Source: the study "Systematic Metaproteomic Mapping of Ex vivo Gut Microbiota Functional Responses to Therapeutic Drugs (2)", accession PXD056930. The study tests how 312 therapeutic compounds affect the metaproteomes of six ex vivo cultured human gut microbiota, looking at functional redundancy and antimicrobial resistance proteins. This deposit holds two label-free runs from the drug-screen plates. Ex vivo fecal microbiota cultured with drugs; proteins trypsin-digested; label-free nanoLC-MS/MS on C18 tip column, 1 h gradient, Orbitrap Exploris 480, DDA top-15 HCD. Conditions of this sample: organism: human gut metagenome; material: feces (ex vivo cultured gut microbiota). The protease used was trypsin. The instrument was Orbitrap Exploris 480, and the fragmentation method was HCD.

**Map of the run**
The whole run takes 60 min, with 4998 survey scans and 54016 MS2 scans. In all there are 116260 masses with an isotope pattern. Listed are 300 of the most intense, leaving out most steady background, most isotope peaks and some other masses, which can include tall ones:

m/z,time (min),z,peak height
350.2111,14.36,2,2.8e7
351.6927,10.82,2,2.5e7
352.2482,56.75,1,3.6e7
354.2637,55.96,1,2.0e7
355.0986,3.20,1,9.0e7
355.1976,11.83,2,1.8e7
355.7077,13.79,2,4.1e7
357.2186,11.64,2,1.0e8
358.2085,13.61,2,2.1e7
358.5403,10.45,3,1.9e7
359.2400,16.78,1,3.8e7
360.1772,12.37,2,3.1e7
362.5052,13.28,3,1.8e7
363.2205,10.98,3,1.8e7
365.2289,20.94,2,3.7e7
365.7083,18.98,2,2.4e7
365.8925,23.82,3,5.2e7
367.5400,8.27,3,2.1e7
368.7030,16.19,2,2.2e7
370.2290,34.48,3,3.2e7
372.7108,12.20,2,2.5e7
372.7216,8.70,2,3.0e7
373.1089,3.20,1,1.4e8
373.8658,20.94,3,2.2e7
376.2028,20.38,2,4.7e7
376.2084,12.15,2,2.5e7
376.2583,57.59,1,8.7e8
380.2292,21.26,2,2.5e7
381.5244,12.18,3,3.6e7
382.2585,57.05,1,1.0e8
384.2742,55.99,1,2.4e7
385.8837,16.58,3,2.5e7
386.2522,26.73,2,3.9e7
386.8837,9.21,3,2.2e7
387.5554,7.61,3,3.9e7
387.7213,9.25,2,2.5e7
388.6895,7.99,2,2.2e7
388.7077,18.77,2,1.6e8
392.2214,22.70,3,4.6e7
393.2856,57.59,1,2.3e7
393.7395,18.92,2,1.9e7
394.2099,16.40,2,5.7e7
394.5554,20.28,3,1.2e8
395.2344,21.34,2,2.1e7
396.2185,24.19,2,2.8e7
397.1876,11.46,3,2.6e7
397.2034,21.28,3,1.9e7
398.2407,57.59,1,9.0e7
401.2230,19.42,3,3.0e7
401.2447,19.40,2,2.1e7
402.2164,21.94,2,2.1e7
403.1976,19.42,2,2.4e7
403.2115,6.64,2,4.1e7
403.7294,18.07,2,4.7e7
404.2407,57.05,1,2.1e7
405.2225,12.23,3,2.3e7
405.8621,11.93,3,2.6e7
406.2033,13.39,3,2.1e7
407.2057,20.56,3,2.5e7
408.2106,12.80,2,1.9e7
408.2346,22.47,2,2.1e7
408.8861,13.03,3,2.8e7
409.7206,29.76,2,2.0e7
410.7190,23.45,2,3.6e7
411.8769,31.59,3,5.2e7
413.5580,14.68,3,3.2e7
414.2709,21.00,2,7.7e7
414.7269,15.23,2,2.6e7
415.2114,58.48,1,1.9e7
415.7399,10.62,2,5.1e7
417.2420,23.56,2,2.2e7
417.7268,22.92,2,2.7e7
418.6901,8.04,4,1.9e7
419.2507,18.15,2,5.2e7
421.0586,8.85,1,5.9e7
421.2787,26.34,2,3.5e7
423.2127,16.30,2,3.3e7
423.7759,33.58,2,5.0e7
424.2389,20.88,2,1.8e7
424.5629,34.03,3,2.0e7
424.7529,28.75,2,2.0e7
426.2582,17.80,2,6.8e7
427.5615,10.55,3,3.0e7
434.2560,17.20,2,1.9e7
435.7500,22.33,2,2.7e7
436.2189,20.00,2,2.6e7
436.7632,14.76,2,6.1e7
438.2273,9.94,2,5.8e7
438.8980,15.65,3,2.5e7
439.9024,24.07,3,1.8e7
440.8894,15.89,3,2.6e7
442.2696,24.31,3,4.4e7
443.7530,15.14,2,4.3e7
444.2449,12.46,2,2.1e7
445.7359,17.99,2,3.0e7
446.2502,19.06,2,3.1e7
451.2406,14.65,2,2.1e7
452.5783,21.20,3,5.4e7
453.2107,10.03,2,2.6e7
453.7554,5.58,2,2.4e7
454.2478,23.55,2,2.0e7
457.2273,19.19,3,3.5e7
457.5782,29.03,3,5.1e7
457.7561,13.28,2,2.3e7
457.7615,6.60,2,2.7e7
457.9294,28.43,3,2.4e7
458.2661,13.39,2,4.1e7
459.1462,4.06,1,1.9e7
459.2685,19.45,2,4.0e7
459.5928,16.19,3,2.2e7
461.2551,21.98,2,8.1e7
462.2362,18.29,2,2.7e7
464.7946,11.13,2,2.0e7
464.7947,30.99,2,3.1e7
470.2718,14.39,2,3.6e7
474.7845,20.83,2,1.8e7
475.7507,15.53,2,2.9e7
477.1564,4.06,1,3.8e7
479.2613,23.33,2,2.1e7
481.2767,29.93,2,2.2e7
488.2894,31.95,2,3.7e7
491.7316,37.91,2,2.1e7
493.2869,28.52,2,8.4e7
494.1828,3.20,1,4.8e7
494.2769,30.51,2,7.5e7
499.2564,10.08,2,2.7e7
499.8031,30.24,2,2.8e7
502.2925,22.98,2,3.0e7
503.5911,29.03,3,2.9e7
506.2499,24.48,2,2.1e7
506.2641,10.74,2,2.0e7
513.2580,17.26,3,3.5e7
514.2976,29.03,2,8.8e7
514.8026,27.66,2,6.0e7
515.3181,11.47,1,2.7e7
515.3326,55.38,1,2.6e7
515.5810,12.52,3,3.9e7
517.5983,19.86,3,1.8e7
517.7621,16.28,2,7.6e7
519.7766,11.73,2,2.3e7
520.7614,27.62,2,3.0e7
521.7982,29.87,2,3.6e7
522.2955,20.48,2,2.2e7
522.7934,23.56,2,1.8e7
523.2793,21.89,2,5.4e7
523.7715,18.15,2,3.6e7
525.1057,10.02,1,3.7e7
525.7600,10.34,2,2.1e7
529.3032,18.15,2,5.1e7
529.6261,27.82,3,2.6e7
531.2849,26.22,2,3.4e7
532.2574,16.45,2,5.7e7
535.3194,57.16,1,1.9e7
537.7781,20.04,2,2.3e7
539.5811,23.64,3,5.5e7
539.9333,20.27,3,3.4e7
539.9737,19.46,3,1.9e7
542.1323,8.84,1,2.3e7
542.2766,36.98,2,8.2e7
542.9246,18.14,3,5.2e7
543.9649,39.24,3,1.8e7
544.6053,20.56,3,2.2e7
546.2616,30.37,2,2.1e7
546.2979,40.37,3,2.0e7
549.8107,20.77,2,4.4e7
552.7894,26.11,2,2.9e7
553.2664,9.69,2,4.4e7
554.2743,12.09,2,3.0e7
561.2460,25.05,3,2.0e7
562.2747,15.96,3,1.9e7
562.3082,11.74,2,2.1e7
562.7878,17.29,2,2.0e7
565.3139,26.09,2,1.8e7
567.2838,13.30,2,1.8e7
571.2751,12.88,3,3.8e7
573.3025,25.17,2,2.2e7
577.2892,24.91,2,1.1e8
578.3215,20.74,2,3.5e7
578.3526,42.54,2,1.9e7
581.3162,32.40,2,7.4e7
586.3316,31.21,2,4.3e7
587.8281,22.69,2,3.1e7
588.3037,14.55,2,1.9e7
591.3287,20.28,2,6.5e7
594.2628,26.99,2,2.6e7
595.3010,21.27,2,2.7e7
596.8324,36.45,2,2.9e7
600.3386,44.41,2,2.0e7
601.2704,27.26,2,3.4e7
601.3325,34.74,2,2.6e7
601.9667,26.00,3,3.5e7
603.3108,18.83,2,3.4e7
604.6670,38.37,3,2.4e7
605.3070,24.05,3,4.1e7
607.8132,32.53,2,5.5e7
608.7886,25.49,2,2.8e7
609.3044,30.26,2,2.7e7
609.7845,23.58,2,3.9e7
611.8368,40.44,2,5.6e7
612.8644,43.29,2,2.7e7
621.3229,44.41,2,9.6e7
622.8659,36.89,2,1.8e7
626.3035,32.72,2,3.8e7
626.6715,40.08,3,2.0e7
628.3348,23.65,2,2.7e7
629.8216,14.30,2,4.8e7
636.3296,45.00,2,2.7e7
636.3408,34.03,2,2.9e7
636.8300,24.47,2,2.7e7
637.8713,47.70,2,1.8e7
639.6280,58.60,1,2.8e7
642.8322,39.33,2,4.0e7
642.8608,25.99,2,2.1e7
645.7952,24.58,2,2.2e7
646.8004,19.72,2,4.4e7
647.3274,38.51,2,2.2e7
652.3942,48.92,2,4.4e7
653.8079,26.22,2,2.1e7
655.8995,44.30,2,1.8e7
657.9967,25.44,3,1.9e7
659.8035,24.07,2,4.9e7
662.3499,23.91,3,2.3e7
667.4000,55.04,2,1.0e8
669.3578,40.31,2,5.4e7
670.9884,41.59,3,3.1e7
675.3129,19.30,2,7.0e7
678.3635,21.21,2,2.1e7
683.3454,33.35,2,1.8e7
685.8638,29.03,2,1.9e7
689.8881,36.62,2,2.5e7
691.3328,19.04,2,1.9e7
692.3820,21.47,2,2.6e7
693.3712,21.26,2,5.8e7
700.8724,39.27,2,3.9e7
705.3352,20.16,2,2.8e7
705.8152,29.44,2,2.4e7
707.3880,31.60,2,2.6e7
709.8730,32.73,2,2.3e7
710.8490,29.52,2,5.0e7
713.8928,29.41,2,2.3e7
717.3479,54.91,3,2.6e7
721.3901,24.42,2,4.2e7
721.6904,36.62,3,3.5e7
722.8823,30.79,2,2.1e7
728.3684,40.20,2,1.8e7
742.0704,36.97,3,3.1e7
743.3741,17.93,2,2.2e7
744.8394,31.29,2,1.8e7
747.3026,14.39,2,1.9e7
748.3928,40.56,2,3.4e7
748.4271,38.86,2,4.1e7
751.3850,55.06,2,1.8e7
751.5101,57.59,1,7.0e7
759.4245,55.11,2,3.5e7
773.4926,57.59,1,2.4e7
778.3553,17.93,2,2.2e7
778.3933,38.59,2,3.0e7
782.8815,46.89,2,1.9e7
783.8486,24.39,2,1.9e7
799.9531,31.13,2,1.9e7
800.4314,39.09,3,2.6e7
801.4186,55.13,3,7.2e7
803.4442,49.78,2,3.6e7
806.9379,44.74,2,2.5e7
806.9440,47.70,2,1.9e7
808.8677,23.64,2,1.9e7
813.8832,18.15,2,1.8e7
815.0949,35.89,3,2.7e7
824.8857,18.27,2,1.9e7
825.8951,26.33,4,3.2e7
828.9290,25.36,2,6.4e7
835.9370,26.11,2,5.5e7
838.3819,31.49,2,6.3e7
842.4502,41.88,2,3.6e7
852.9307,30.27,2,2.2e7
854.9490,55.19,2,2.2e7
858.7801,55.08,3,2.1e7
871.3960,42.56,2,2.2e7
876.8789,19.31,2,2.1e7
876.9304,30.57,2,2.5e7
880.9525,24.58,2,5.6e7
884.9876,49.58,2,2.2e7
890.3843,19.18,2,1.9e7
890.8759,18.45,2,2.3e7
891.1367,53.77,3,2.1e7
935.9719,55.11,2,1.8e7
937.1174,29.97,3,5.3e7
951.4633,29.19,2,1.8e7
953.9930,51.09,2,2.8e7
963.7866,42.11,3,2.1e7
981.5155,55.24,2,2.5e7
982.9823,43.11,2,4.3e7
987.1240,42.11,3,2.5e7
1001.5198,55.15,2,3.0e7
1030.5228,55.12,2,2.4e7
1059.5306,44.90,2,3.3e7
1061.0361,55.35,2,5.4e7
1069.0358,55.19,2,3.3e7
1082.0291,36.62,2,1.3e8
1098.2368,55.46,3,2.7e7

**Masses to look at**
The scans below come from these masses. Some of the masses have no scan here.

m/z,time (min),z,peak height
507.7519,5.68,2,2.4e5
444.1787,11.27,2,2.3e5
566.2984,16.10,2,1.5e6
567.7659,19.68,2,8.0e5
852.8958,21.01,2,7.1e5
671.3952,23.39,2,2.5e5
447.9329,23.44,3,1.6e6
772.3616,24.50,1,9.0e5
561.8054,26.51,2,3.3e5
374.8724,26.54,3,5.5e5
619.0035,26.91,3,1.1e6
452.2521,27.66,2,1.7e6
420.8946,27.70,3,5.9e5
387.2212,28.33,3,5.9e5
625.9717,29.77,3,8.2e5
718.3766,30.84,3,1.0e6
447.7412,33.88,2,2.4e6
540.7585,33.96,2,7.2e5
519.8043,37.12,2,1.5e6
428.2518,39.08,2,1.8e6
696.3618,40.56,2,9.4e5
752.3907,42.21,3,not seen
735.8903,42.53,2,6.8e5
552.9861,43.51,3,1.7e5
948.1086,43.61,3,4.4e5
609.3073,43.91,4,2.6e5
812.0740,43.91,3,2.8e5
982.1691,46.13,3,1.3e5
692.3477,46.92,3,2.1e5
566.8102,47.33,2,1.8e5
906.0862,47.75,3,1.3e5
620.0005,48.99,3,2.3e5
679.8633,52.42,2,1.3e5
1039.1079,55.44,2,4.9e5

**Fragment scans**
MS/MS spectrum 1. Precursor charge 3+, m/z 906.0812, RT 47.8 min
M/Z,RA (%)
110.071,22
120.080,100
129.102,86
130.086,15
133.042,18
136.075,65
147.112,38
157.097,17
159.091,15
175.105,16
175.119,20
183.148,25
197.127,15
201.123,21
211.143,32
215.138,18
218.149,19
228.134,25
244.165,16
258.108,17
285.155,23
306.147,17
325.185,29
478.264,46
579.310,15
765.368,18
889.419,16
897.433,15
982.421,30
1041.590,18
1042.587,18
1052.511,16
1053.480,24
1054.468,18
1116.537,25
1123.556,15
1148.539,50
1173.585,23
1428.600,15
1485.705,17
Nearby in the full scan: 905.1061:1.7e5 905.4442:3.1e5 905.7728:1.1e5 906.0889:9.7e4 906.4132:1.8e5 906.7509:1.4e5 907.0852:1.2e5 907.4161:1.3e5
What it could be:
1. GVQFEQPLLEFSGAC[Carbamidomethyl]AGC[Carbamidomethyl]GETPYAK (probable)
Peak labels:
mz,ion
120.08,Imm-F
129.10,a(2)
130.09,y(1)-NH3
133.04,Imm-C(cam)
136.08,Imm-Y
147.11,y(1)
157.10,b(2)
183.15,int. PL-CO
201.12,y(2)-NH3
211.14,int. PL
218.15,y(2)
228.13,int. VQ
258.11,int. EQ
285.16,b(3)
478.26,y(4)
579.31,y(5)
765.37,y(7)
982.42,y(9)
1053.48,y(10)
1123.56,b(10)-H2O
1428.60,y(14)

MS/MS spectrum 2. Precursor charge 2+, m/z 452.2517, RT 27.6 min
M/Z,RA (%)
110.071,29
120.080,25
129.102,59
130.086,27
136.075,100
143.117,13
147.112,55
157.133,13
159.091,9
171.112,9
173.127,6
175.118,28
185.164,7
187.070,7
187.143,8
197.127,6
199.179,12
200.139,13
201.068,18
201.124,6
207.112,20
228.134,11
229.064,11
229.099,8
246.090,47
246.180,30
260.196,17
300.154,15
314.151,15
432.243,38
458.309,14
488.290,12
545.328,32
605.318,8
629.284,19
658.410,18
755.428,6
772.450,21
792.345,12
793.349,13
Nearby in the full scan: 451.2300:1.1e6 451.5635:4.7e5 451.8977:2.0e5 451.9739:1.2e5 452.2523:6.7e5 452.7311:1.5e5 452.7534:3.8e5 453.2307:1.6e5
What it could be:
1. MNIIGEVK (secure)
Peak labels:
mz,ion
129.10,y(1)-H2O
130.09,y(1)-NH3
147.11,y(1)
229.06,b(2)-NH3
246.09,b(2)
246.18,y(2)
300.15,int. IGE
432.24,y(4)
545.33,y(5)
658.41,y(6)
755.43,y(7)-NH3
772.45,y(7)

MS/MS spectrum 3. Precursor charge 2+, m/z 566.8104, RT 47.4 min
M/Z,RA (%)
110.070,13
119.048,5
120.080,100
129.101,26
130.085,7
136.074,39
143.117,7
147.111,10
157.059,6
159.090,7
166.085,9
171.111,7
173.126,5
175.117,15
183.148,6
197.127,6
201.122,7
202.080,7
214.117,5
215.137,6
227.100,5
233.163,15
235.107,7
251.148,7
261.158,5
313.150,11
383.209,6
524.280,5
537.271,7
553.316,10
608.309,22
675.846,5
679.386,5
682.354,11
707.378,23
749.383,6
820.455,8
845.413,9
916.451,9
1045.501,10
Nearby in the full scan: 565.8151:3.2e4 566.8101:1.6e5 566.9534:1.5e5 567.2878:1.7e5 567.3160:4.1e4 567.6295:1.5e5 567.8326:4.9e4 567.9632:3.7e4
What it could be:
1. HIATNAVLFF (secure)
Peak labels:
mz,ion
110.07,Imm-H
120.08,Imm-F
143.12,int. AV-CO
166.09,y(1)
171.11,int. AV
233.16,int. LF-CO
251.15,b(2)
261.16,int. LF
313.15,y(2)
537.27,b(5)
608.31,b(6)
679.39,a(7)
707.38,b(7)
820.46,b(8)

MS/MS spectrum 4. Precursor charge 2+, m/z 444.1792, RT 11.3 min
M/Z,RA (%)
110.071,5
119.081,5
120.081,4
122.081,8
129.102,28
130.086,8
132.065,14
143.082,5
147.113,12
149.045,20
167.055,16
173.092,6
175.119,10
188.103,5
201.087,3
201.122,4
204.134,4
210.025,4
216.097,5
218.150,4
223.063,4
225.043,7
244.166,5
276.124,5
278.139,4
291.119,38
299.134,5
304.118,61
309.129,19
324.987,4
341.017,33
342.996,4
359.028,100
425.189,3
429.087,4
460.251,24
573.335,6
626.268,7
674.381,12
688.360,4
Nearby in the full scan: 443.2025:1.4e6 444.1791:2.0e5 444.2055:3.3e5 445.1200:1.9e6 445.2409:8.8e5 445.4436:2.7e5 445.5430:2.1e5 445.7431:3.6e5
What it could be:
1. TC[Carbamidomethyl]SFC[Carbamidomethyl]GR (outside chance)
Peak labels:
mz,ion
120.08,Imm-F
175.12,y(1)
626.27,y(5)

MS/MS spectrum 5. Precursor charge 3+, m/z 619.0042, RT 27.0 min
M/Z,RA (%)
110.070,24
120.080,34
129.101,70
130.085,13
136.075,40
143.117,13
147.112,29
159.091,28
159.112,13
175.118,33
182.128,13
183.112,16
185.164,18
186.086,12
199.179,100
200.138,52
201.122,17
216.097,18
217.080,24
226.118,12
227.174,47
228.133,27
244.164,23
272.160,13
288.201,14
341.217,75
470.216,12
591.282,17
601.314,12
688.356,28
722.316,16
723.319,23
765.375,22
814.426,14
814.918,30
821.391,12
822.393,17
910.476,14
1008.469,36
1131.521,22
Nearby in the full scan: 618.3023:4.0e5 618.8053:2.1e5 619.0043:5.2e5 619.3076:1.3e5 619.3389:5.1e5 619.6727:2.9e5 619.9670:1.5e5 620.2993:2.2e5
What it could be:
1. IIVGVNKFQQEEEPPK (probable)
Peak labels:
mz,ion
120.08,Imm-F
129.10,y(1)-H2O
130.09,y(1)-NH3
147.11,y(1)
199.18,a(2)
227.17,b(2)
244.16,y(2)
341.22,y(3)
765.38,y(13)^2+
814.92,y(14)^2+
1131.52,y(9)

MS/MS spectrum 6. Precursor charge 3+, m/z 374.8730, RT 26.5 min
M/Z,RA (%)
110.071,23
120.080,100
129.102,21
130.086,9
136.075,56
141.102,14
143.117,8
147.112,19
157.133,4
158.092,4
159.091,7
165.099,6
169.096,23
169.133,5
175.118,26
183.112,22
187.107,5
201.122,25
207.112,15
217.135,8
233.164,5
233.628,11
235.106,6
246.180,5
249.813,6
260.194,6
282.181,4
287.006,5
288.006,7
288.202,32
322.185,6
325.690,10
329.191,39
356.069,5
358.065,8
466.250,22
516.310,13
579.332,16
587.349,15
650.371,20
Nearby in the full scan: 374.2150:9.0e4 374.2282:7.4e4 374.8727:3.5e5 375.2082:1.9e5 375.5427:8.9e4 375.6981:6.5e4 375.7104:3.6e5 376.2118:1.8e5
What it could be:
1. EVFPALHPGR (secure)
Peak labels:
mz,ion
110.07,Imm-H
120.08,Imm-F
141.10,int. PA-CO
158.09,y(1)-NH3
165.10,y(3)^2+
169.10,int. PA
175.12,y(1)
201.12,a(2)
233.63,y(4)^2+
249.81,y(7)^3+
282.18,int. PAL
322.19,int. ALH
325.69,y(6)^2+
329.19,y(3)
466.25,y(4)
579.33,y(5)
650.37,y(6)

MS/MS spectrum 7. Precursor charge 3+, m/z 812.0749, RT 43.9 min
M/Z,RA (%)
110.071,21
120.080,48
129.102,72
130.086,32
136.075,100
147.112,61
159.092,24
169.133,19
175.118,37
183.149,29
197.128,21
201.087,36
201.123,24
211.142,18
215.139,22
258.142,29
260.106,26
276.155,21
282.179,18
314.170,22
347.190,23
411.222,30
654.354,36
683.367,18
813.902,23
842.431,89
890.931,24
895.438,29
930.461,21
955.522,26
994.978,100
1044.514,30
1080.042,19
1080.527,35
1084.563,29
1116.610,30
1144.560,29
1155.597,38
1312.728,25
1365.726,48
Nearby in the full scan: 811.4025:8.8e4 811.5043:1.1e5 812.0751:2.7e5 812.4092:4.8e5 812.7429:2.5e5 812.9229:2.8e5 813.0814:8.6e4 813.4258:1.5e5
What it could be:
1. VRVPSDDREELESIYAEVAEK (probable)
Peak labels:
mz,ion
120.08,b(2)-NH3^2+
129.10,y(1)-H2O
130.09,y(1)-NH3
136.08,Imm-Y
147.11,y(1)
169.13,int. VP-CO
197.13,int. VP
201.09,int. AE
201.12,int. SI
258.14,y(2)-H2O
276.16,y(2)
347.19,y(3)
654.35,b(6)
890.93,y(15)^2+
930.46,b(16)^2+
994.98,b(17)^2+
1044.51,b(18)^2+
1080.04,b(19)^2+
1144.56,b(20)^2+

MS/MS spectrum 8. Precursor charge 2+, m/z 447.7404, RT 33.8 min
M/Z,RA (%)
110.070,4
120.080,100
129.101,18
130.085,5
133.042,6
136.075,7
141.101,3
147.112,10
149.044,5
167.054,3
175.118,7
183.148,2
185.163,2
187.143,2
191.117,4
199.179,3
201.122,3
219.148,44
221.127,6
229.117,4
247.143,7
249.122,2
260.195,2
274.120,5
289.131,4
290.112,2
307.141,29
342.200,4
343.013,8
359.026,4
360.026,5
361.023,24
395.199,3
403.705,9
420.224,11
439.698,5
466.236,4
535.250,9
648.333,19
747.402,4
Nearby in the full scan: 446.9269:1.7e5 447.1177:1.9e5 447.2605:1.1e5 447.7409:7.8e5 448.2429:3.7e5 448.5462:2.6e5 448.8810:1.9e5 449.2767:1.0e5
What it could be:
1. FVLDIC[Carbamidomethyl]K (secure)
Peak labels:
mz,ion
120.08,Imm-F
129.10,y(1)-H2O
130.09,y(1)-NH3
133.04,Imm-C(cam)
147.11,y(1)
201.12,int. LD-CO
219.15,a(2)
229.12,int. LD
247.14,b(2)
274.12,int. IC[Carbamidomethyl]
289.13,y(2)-H2O
290.11,y(2)-NH3
307.14,y(2)
342.20,int. LDI
420.22,y(3)
535.25,y(4)
648.33,y(5)
747.40,y(6)

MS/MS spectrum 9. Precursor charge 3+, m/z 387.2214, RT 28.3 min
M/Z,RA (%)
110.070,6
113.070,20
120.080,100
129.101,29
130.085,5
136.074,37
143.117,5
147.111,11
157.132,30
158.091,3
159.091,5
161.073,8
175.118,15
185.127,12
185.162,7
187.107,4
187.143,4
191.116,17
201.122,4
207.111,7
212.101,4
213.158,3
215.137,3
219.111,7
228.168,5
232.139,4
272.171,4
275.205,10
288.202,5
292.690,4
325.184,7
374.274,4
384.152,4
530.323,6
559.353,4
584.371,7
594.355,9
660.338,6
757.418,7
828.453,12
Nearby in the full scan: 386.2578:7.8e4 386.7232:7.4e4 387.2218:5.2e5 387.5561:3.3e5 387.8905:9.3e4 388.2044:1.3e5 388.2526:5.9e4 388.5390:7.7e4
What it could be:
1. FAIAYGYVKK (secure)
Peak labels:
mz,ion
120.08,Imm-F
129.10,y(1)-H2O
130.09,y(1)-NH3
136.07,Imm-Y
147.11,y(1)
157.13,int. AI-CO
185.13,int. AI
191.12,a(2)
219.11,b(2)
228.17,int. VK
275.21,y(2)
374.27,y(3)
384.15,int. YGY
594.36,y(5)
757.42,y(6)
828.45,y(7)

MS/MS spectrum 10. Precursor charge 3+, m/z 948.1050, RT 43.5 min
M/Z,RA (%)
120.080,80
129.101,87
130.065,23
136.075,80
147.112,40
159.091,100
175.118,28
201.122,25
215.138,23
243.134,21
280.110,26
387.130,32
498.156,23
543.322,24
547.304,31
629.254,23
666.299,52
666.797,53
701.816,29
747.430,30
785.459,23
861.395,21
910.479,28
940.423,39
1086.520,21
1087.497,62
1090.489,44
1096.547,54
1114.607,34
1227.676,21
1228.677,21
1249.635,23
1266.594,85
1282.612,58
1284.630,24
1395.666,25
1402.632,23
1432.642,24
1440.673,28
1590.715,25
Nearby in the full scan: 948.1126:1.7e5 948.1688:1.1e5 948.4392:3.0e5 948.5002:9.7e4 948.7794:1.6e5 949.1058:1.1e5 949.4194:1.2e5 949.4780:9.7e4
What it could be:
1. AAGDKPEN[Deamidated]GVFWESAGEGEYTVADITK (favoured)
Peak labels:
mz,ion
120.08,Imm-F
129.10,y(1)-H2O
136.08,Imm-Y
147.11,y(1)
159.09,Imm-W
201.12,int. TV
215.14,int. IT
547.30,y(5)
701.82,b(13)^2+
747.43,y(7)
910.48,y(8)
940.42,b(10)
1087.50,b(11)
1096.55,y(10)
1282.61,y(12)
1402.63,b(13)
1440.67,y(14)

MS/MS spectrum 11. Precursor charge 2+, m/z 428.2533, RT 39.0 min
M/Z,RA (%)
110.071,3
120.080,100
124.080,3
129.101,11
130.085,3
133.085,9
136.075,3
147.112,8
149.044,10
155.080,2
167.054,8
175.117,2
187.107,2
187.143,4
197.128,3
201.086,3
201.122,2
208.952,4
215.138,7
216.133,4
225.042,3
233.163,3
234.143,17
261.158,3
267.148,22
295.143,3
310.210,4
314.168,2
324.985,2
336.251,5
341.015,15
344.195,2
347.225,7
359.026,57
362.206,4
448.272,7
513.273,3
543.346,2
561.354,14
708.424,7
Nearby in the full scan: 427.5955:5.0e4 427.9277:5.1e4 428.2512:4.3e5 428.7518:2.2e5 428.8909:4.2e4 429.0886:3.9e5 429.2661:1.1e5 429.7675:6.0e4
What it could be:
1. FFLTLSK (secure)
Peak labels:
mz,ion
120.08,Imm-F
129.10,y(1)-H2O
130.09,y(1)-NH3
147.11,y(1)
187.14,int. LT-CO
197.13,int. LT-H2O
201.12,int. LS
215.14,int. LT
216.13,y(2)-H2O
233.16,int. FL-CO
234.14,y(2)
261.16,int. FL
267.15,a(2)
295.14,b(2)
344.20,int. FLT-H2O
347.23,y(3)
362.21,int. FLT
448.27,y(4)
543.35,y(5)-H2O
561.35,y(5)
708.42,y(6)

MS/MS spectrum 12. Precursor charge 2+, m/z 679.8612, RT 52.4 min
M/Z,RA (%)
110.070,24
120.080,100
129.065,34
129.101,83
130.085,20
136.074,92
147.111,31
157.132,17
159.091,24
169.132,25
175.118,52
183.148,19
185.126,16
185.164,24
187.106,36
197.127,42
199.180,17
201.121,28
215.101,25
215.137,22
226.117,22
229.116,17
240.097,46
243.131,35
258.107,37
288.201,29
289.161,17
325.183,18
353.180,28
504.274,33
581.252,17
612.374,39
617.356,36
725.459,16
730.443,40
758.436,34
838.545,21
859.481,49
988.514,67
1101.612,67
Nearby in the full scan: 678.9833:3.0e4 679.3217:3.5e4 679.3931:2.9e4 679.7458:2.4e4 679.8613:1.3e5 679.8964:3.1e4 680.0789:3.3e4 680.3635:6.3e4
What it could be:
1. EQLEELLSELR (secure)
Peak labels:
mz,ion
175.12,y(1)
240.10,b(2)-H2O
258.11,b(2)
288.20,y(2)
353.18,b(3)-H2O
504.27,y(4)
617.36,y(5)
730.44,y(6)
859.48,y(7)
988.51,y(8)
1101.61,y(9)

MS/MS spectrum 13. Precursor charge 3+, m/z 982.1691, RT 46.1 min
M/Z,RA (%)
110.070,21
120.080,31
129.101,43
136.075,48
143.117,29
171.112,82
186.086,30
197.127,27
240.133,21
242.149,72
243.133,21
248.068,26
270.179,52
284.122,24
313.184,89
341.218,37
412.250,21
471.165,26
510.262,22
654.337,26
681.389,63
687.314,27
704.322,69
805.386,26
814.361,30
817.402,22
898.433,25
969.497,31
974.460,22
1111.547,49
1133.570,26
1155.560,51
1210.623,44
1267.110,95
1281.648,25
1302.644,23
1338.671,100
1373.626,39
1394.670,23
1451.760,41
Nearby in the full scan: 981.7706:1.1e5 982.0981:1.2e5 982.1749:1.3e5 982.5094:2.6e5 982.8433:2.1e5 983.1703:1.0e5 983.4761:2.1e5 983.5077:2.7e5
What it could be:
1. VAVAAPAAGAAAAAEEKTEFDVVLESAGSNK (uncertain)
Peak labels:
mz,ion
120.08,Imm-F
129.10,y(1)-H2O
143.12,a(2)
171.11,b(2)
240.13,int. AAP
242.15,int. AVA
270.18,b(3)
313.18,int. AVAA
341.22,b(4)
412.25,b(5)
805.39,y(8)
1267.11,y(26)^2+
1302.64,y(27)^2+
1394.67,y(13)

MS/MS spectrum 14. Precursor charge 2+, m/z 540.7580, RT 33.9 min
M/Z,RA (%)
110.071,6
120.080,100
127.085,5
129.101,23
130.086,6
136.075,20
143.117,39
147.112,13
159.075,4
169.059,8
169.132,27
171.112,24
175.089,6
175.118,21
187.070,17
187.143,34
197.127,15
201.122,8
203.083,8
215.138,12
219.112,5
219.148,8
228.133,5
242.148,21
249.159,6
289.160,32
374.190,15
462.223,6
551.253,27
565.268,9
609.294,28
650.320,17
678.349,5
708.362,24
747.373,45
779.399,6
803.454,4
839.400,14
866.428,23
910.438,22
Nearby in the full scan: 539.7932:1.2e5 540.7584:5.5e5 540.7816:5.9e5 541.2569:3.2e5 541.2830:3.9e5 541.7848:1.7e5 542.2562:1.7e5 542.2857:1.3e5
What it could be:
1. EGFPVFDNR (secure)
Peak labels:
mz,ion
120.08,Imm-F
159.08,a(2)
169.06,b(2)-H2O
175.12,y(1)
187.07,b(2)
289.16,y(2)
374.19,y(6)^2+
551.25,y(4)
650.32,y(5)
747.37,y(6)
Probably mixed in: GIAMVFTGER, 2+, precursor 540.78. Ions: b(2) 171.11, b(3) 242.15, y(5) 609.29, y(6) 708.36, y(7) 839.40, y(8) 910.44

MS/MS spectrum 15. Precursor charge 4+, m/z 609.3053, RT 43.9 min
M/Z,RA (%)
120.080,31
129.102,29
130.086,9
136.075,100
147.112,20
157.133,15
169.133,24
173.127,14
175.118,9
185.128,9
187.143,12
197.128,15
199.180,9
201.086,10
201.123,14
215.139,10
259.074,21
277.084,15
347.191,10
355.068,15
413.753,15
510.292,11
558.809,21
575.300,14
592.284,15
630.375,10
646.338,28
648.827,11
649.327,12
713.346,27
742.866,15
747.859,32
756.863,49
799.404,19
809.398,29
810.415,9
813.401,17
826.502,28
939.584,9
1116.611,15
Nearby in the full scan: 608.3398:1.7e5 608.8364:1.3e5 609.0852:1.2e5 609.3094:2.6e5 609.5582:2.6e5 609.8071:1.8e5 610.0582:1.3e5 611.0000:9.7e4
What it could be:
1. VRVPSDDREELESIYAEVAEK (probable)
Peak labels:
mz,ion
120.08,b(2)-NH3^2+
129.10,y(1)-H2O
130.09,y(1)-NH3
136.08,Imm-Y
147.11,y(1)
169.13,int. VP-CO
173.13,int. SI-CO
197.13,int. VP
201.09,int. AE
201.12,int. SI
347.19,y(3)
575.30,y(5)
592.28,b(10)^2+
646.34,y(6)
648.83,b(11)^2+
649.33,b(11)^2+ isotope
713.35,b(12)^2+
747.86,b(13)-H2O^2+
756.86,b(13)^2+
809.40,y(7)
813.40,b(14)^2+

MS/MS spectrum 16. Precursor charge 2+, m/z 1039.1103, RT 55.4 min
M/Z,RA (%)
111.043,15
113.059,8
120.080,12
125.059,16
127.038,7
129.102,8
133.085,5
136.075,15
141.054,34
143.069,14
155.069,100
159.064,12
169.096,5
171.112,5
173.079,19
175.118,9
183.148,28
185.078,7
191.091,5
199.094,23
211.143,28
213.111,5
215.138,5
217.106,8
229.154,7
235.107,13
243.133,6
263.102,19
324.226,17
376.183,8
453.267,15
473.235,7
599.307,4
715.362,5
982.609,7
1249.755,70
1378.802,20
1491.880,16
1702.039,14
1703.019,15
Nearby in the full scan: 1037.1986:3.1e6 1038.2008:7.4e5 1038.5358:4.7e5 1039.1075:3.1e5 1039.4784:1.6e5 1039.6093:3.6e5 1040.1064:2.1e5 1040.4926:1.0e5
What it could be:
1. DFLPILEPAVQSGRPLLVI (probable)
Peak labels:
mz,ion
120.08,Imm-F
235.11,a(2)
263.10,b(2)
324.23,int. LPI
376.18,b(3)
453.27,int. PILE
473.24,b(4)
982.61,y(9)
1249.76,y(12)
1378.80,y(13)
1491.88,y(14)
1702.04,y(16)

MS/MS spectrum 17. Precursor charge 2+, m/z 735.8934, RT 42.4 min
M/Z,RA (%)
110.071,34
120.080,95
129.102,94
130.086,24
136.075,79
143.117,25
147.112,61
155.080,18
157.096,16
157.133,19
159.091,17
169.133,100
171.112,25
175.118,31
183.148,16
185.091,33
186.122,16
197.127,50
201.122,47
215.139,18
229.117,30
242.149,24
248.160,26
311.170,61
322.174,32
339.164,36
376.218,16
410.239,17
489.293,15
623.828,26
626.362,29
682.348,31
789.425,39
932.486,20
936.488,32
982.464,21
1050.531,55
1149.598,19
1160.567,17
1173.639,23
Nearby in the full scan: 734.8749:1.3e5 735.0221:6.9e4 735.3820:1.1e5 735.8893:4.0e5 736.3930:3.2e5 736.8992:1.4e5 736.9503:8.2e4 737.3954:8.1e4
What it could be:
1. [Gln->pyro-Glu]-QLPVNFYHIQTK (secure)
Peak labels:
mz,ion
110.07,Imm-H
120.08,Imm-F
129.10,y(1)-H2O
130.09,y(1)-NH3
136.08,Imm-Y
147.11,y(1)
197.13,a(2)
242.15,int. IQ
248.16,y(2)
311.17,int. PVN
322.17,b(3)
376.22,y(3)
623.83,y(10)^2+
626.36,y(5)
682.35,b(6)
789.43,y(6)
936.49,y(7)
982.46,b(8)
1050.53,y(8)
1149.60,y(9)

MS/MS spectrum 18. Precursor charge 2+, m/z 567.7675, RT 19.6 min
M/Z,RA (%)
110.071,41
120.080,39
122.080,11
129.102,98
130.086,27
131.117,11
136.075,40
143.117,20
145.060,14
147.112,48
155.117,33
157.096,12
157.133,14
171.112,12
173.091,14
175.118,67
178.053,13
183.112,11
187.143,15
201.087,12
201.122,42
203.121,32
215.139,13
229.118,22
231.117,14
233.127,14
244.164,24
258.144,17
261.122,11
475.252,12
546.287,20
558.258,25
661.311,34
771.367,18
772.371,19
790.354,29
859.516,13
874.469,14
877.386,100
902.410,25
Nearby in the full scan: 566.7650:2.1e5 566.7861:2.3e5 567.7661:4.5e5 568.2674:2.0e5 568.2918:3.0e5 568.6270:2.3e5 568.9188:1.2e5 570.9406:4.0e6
What it could be:
1. SGLSEDEIER (secure)
Peak labels:
mz,ion
145.06,b(2)
175.12,y(1)
258.14,b(3)
546.29,y(4)
661.31,y(5)
790.35,y(6)
877.39,y(7)

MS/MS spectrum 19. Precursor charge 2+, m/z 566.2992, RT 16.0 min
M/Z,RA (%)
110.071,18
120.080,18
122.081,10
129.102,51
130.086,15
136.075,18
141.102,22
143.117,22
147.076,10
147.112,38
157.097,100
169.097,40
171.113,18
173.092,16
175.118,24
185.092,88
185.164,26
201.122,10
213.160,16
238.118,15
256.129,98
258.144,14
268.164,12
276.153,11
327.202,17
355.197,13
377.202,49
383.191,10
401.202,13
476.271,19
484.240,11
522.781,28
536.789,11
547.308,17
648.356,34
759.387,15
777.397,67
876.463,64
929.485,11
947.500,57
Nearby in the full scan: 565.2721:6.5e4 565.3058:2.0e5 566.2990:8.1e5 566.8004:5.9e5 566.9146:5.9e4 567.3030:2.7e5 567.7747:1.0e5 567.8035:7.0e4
What it could be:
1. SPAVETAVTEK (secure)
Peak labels:
mz,ion
129.10,y(1)-H2O
130.09,y(1)-NH3
141.10,int. PA-CO
143.12,int. AV-CO
147.11,y(1)
157.10,a(2)
169.10,int. PA
171.11,int. AV
173.09,int. TA
185.09,b(2)
201.12,int. VT
238.12,b(3)-H2O
256.13,b(3)
258.14,y(2)-H2O
268.16,int. PAV
276.15,y(2)
327.20,a(4)
355.20,b(4)
377.20,y(3)
401.20,int. AVET
476.27,y(4)
484.24,b(5)
522.78,y(10)^2+
547.31,y(5)
648.36,y(6)
759.39,y(7)-H2O
777.40,y(7)
876.46,y(8)
929.49,y(9)-H2O
947.50,y(9)

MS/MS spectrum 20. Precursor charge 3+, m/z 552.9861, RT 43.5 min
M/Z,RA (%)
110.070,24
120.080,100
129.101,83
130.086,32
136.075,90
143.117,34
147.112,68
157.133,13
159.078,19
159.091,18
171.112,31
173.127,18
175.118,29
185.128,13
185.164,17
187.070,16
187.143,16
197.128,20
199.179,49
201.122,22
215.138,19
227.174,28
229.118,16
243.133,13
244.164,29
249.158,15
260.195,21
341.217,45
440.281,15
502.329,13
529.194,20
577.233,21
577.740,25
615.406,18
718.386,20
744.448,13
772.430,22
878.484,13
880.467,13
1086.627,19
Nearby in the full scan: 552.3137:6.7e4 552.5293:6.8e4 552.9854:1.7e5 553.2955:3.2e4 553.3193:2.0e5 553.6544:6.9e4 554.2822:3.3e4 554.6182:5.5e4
What it could be:
1. LGGETLDEKVELLIK (secure)
Peak labels:
mz,ion
129.10,y(1)-H2O
130.09,y(1)-NH3
143.12,a(2)
147.11,y(1)
171.11,b(2)
187.14,y(3)^2+
260.20,y(2)
615.41,y(5)
772.43,y(14)^2+
1086.63,y(9)

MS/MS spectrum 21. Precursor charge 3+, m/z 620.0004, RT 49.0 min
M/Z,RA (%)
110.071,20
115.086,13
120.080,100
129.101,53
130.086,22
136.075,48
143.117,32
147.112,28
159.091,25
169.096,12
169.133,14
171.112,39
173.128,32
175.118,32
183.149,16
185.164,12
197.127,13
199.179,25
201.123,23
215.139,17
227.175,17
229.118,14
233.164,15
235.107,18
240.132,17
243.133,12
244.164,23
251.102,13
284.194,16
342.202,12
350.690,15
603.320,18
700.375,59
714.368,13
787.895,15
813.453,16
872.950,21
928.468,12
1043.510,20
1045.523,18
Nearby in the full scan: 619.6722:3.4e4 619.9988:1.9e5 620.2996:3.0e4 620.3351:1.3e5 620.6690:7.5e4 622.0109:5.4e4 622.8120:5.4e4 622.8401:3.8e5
What it could be:
1. IGLFGAQKDDLPEIWR (secure)
Peak labels:
mz,ion
120.08,Imm-F
143.12,a(2)
159.09,Imm-W
171.11,b(2)
175.12,y(1)
201.12,int. DL-CO
215.14,int. EI-CO
229.12,int. DL
243.13,int. EI
284.19,b(3)
350.69,y(5)^2+
603.32,y(4)
700.38,y(5)
714.37,y(12)^2+
787.90,y(13)^2+
813.45,y(6)
872.95,y(15)^2+
1043.51,y(8)
1045.52,b(10)

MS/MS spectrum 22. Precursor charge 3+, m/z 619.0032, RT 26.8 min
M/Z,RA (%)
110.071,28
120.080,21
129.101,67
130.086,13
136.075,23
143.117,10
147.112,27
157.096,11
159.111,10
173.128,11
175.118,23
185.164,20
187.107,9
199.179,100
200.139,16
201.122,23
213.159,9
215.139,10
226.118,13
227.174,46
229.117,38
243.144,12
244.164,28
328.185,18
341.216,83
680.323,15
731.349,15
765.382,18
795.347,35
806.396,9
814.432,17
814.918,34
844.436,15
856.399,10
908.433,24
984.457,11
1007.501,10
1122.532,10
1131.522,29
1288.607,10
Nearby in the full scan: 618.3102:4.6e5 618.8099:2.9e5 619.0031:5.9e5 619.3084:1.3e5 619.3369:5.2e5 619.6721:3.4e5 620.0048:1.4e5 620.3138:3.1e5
Same precursor as scan 5 and at about the same time. The peaks in common include scan 5's b(2), y(1), y(2), y(3), y(9), y(13)^2+ and y(14)^2+.
What it could be:
1. IIVGVNKFQQEEEPPK (secure)
Peak labels:
mz,ion
120.08,Imm-F
129.10,y(1)-H2O
130.09,y(1)-NH3
147.11,y(1)
157.10,int. VG
185.16,int. IV-CO
199.18,a(2)
213.16,int. IV
227.17,b(2)
243.14,int. NK
244.16,y(2)
341.22,y(3)
765.38,y(13)^2+
806.40,y(14)-NH3^2+
814.92,y(14)^2+
856.40,y(7)
984.46,y(8)
1131.52,y(9)

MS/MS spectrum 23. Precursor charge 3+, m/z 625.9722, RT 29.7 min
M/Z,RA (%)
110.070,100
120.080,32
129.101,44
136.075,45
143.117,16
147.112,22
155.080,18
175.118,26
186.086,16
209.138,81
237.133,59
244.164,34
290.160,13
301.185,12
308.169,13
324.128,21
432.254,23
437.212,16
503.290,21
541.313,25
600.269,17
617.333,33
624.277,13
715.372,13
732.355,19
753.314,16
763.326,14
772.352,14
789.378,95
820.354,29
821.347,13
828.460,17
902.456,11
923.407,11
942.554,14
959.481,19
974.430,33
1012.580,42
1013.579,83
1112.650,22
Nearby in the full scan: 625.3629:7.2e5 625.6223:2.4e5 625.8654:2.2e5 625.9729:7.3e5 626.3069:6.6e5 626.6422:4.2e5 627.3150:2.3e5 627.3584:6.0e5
What it could be:
1. EGHLYYGPGIGDNASGLR (secure)
Peak labels:
mz,ion
110.07,Imm-H
136.08,Imm-Y
155.08,int. GP
175.12,y(1)
186.09,int. NA
308.17,int. GHL
324.13,b(3)
432.25,y(4)
437.21,b(4)
503.29,y(5)
600.27,b(5)
617.33,y(6)
732.36,y(7)
763.33,b(6)
772.35,y(8)-NH3
789.38,y(8)
820.35,b(7)
902.46,y(9)
959.48,y(10)
974.43,b(9)

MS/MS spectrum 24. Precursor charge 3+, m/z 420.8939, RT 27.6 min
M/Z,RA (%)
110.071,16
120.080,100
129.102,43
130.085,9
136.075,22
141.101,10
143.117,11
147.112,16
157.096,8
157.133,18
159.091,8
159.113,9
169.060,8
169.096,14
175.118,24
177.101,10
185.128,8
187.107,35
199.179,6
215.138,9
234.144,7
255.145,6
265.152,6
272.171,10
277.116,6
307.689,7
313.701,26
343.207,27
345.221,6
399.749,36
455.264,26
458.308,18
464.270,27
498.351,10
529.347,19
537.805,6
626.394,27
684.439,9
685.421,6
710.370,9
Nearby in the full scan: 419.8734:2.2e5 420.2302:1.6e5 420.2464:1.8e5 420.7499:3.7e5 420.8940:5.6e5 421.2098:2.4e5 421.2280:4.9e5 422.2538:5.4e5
What it could be:
1. EGFELAVSRPR (secure)
Peak labels:
mz,ion
120.08,Imm-F
157.13,int. LA-CO
159.11,int. VS-CO
169.06,b(2)-H2O
169.10,int. VS-H2O
175.12,y(1)
185.13,int. LA
187.11,int. VS
255.15,y(2)-NH3
272.17,y(2)
277.12,int. FE
307.69,y(5)^2+
343.21,y(6)^2+
399.75,y(7)^2+
455.26,y(8)-H2O^2+
464.27,y(8)^2+
537.81,y(9)^2+

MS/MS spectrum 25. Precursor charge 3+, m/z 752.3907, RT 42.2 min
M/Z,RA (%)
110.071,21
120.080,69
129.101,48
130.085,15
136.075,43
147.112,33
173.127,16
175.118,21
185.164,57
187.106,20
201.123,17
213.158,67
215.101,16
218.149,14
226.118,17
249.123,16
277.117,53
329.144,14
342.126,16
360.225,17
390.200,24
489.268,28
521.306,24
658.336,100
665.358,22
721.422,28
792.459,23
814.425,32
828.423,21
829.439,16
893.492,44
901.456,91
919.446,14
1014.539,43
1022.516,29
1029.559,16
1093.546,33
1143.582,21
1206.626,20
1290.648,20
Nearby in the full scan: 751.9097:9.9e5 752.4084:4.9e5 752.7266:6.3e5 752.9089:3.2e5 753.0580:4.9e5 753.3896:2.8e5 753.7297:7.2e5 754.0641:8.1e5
What it could be:
1. VDNYKELGLNSETATVFNLK (probable)
Peak labels:
mz,ion
120.08,Imm-F
129.10,y(1)-H2O
130.09,y(1)-NH3
136.08,Imm-Y
147.11,y(1)
187.11,a(2)
215.10,b(2)
329.14,b(3)
521.31,y(4)
721.42,y(6)
792.46,y(7)
919.45,b(8)
Probably mixed in: VLFEISGVPEDVAK, 2+, precursor 751.91. Ions: b(2) 213.16, y(2) 218.15, b(3) 360.23, b(4) 489.27, y(6) 658.34, y(8) 814.43, y(9) 901.46, y(10) 1014.54, y(11) 1143.58, y(12) 1290.65

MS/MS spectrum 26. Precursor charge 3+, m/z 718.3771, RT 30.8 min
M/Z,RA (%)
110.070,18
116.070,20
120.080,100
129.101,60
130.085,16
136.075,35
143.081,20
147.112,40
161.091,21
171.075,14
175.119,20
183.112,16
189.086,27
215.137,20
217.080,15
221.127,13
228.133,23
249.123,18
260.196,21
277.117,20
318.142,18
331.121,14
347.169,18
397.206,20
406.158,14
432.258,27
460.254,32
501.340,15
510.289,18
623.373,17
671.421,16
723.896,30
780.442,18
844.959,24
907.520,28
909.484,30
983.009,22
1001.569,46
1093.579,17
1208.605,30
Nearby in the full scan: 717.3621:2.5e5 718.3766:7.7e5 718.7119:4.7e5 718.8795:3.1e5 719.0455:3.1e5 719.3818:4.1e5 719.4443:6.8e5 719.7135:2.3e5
What it could be:
1. STFEEITTDKPYRPLVEK (probable)
Peak labels:
mz,ion
120.08,Imm-F
129.10,y(1)-H2O
130.09,y(1)-NH3
136.08,Imm-Y
147.11,y(1)
161.09,a(2)
171.08,b(2)-H2O
189.09,b(2)
215.14,int. IT
217.08,int. TD
221.13,int. TF-CO
249.12,int. TF
277.12,int. FE
318.14,b(3)-H2O
406.16,int. FEE
723.90,y(12)^2+
780.44,y(13)^2+
844.96,y(14)^2+
909.48,y(15)^2+
983.01,y(16)^2+
1001.57,y(8)

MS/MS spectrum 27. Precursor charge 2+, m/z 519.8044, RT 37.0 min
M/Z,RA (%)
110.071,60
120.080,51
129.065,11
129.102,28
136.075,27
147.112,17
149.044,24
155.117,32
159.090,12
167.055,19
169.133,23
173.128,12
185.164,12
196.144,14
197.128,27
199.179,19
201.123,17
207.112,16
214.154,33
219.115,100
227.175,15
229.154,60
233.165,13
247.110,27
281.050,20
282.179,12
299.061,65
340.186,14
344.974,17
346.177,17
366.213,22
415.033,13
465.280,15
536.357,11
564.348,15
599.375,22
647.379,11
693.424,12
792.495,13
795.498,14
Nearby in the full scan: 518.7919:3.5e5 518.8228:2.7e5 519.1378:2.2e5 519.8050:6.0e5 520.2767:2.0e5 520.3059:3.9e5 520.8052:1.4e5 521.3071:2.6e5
What it could be:
1. M[Oxidation]VVTLIHPI (secure)
Peak labels:
mz,ion
110.07,Imm-H
219.12,a(2)
229.15,y(2)
247.11,b(2)
282.18,b(3)-CH4SO
346.18,b(3)
366.21,y(3)
465.28,int. TLIH
693.42,y(6)
792.50,y(7)

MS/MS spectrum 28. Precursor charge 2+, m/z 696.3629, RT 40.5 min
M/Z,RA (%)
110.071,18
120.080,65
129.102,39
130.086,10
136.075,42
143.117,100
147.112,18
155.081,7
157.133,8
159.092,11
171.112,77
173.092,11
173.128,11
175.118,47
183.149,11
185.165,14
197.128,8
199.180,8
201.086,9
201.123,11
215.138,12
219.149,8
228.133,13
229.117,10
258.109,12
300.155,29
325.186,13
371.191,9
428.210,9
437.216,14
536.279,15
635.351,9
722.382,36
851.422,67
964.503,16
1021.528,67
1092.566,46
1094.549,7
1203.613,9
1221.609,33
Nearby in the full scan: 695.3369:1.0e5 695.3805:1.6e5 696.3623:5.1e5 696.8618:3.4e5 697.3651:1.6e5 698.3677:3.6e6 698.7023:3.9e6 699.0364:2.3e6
What it could be:
1. AVEAGIESVVFDR (secure)
Peak labels:
mz,ion
120.08,Imm-F
143.12,a(2)
171.11,b(2)
173.09,int. EA-CO
175.12,y(1)
201.09,int. EA
201.12,int. VE-CO
229.12,int. VE
258.11,int. EAG
300.16,b(3)
371.19,b(4)
428.21,b(5)
437.22,y(3)
536.28,y(4)
635.35,y(5)
722.38,y(6)
851.42,y(7)
964.50,y(8)
1021.53,y(9)
1092.57,y(10)
1221.61,y(11)

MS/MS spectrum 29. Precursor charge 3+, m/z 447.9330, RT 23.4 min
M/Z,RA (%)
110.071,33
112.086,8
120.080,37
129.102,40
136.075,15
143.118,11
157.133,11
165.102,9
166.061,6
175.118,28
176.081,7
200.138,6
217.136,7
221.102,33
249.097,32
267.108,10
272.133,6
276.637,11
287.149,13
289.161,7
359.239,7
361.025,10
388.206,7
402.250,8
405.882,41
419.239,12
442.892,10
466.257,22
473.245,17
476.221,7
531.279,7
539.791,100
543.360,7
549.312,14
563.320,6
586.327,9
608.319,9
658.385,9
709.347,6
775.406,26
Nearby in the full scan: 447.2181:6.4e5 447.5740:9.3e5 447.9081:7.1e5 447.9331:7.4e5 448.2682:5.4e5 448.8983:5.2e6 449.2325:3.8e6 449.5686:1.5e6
What it could be:
1. AKQDKLDALALR (probable)
Peak labels:
mz,ion
112.09,Imm-R-NH3
175.12,y(1)
200.14,b(2)
359.24,y(3)
543.36,y(5)
563.32,y(10)-NH3^2+
658.39,y(6)

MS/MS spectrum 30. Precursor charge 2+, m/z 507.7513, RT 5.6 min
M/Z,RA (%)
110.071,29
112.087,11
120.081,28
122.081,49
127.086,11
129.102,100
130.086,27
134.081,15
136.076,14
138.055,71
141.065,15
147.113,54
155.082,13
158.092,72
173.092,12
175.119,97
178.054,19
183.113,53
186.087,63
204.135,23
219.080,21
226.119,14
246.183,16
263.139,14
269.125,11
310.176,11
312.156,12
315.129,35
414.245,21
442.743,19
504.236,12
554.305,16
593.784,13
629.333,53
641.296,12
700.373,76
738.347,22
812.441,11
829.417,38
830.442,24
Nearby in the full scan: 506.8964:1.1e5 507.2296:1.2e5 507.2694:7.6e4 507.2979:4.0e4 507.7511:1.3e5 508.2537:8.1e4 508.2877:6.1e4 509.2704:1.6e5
What it could be:
1. NAEAGGTPAAR (secure)
Peak labels:
mz,ion
112.09,Imm-R-NH3
158.09,a(2)
175.12,y(1)
186.09,b(2)
315.13,b(3)
414.25,y(4)
554.31,y(6)-H2O
629.33,y(7)
700.37,y(8)
829.42,y(9)

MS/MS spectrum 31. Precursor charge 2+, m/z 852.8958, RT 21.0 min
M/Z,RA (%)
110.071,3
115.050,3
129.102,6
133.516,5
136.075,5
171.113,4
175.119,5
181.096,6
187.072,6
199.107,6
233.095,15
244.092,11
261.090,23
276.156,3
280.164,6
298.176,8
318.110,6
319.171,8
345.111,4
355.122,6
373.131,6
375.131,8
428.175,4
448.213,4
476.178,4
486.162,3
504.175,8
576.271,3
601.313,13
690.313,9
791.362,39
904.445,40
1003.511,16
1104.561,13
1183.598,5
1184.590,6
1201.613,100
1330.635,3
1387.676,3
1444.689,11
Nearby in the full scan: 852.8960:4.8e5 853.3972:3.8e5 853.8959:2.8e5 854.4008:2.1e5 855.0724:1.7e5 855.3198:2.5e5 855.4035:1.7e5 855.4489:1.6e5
What it could be:
1. MEGGEPTVITNQEGSR (secure)
Peak labels:
mz,ion
115.05,int. GG
171.11,int. PT-CO
175.12,y(1)
181.10,int. PT-H2O
187.07,int. EG
199.11,int. PT
233.10,a(2)
244.09,int. EGG
261.09,b(2)
280.16,int. PTV-H2O
298.18,int. PTV
318.11,b(3)
319.17,y(3)
373.13,int. EGGE
375.13,b(4)
448.21,y(4)
476.18,a(5)
486.16,b(5)-H2O
504.18,b(5)
576.27,y(5)
601.31,y(11)^2+
690.31,y(6)
791.36,y(7)
904.45,y(8)
1003.51,y(9)
1104.56,y(10)
1183.60,y(11)-H2O
1184.59,y(11)-NH3
1201.61,y(11)
1387.68,y(13)
1444.69,y(14)

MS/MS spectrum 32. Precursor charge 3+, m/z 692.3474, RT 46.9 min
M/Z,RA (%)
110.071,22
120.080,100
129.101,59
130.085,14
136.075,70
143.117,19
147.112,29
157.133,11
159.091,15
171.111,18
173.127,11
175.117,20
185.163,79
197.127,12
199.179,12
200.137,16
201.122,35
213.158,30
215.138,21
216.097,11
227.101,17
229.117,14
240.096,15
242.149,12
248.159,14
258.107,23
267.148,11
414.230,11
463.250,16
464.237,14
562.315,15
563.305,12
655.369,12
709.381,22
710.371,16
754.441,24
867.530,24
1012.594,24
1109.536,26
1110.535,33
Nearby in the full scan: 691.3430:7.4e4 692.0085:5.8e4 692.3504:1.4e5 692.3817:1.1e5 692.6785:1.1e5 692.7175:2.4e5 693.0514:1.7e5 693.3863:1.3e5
What it could be: no confident match

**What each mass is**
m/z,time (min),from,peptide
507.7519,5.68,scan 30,NAEAGGTPAAR
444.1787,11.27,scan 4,TC[Carbamidomethyl]SFC[Carbamidomethyl]GR (only a guess)
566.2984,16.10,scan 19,SPAVETAVTEK
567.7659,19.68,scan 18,SGLSEDEIER
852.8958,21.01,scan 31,MEGGEPTVITNQEGSR
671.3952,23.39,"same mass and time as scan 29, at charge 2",AKQDKLDALALR
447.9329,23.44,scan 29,AKQDKLDALALR
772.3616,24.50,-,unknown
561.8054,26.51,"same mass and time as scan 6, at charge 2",EVFPALHPGR
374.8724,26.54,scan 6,EVFPALHPGR
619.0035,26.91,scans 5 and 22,IIVGVNKFQQEEEPPK
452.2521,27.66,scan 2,MNIIGEVK
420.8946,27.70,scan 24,EGFELAVSRPR
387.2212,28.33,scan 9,FAIAYGYVKK
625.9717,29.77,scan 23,EGHLYYGPGIGDNASGLR
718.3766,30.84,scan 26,STFEEITTDKPYRPLVEK
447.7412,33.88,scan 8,FVLDIC[Carbamidomethyl]K
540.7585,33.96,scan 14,EGFPVFDNR
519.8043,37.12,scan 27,M[Oxidation]VVTLIHPI
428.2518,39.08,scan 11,FFLTLSK
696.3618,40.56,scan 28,AVEAGIESVVFDR
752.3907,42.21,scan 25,VDNYKELGLNSETATVFNLK
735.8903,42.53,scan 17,[Gln->pyro-Glu]-QLPVNFYHIQTK
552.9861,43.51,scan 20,LGGETLDEKVELLIK
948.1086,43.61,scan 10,AAGDKPEN[Deamidated]GVFWESAGEGEYTVADITK (uncertain)
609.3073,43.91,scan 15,VRVPSDDREELESIYAEVAEK
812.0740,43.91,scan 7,VRVPSDDREELESIYAEVAEK
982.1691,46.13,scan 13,VAVAAPAAGAAAAAEEKTEFDVVLESAGSNK (uncertain)
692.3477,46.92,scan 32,unknown
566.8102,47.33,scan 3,HIATNAVLFF
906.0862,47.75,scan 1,GVQFEQPLLEFSGAC[Carbamidomethyl]AGC[Carbamidomethyl]GETPYAK
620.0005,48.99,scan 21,IGLFGAQKDDLPEIWR
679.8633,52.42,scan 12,EQLEELLSELR
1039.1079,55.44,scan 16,DFLPILEPAVQSGRPLLVI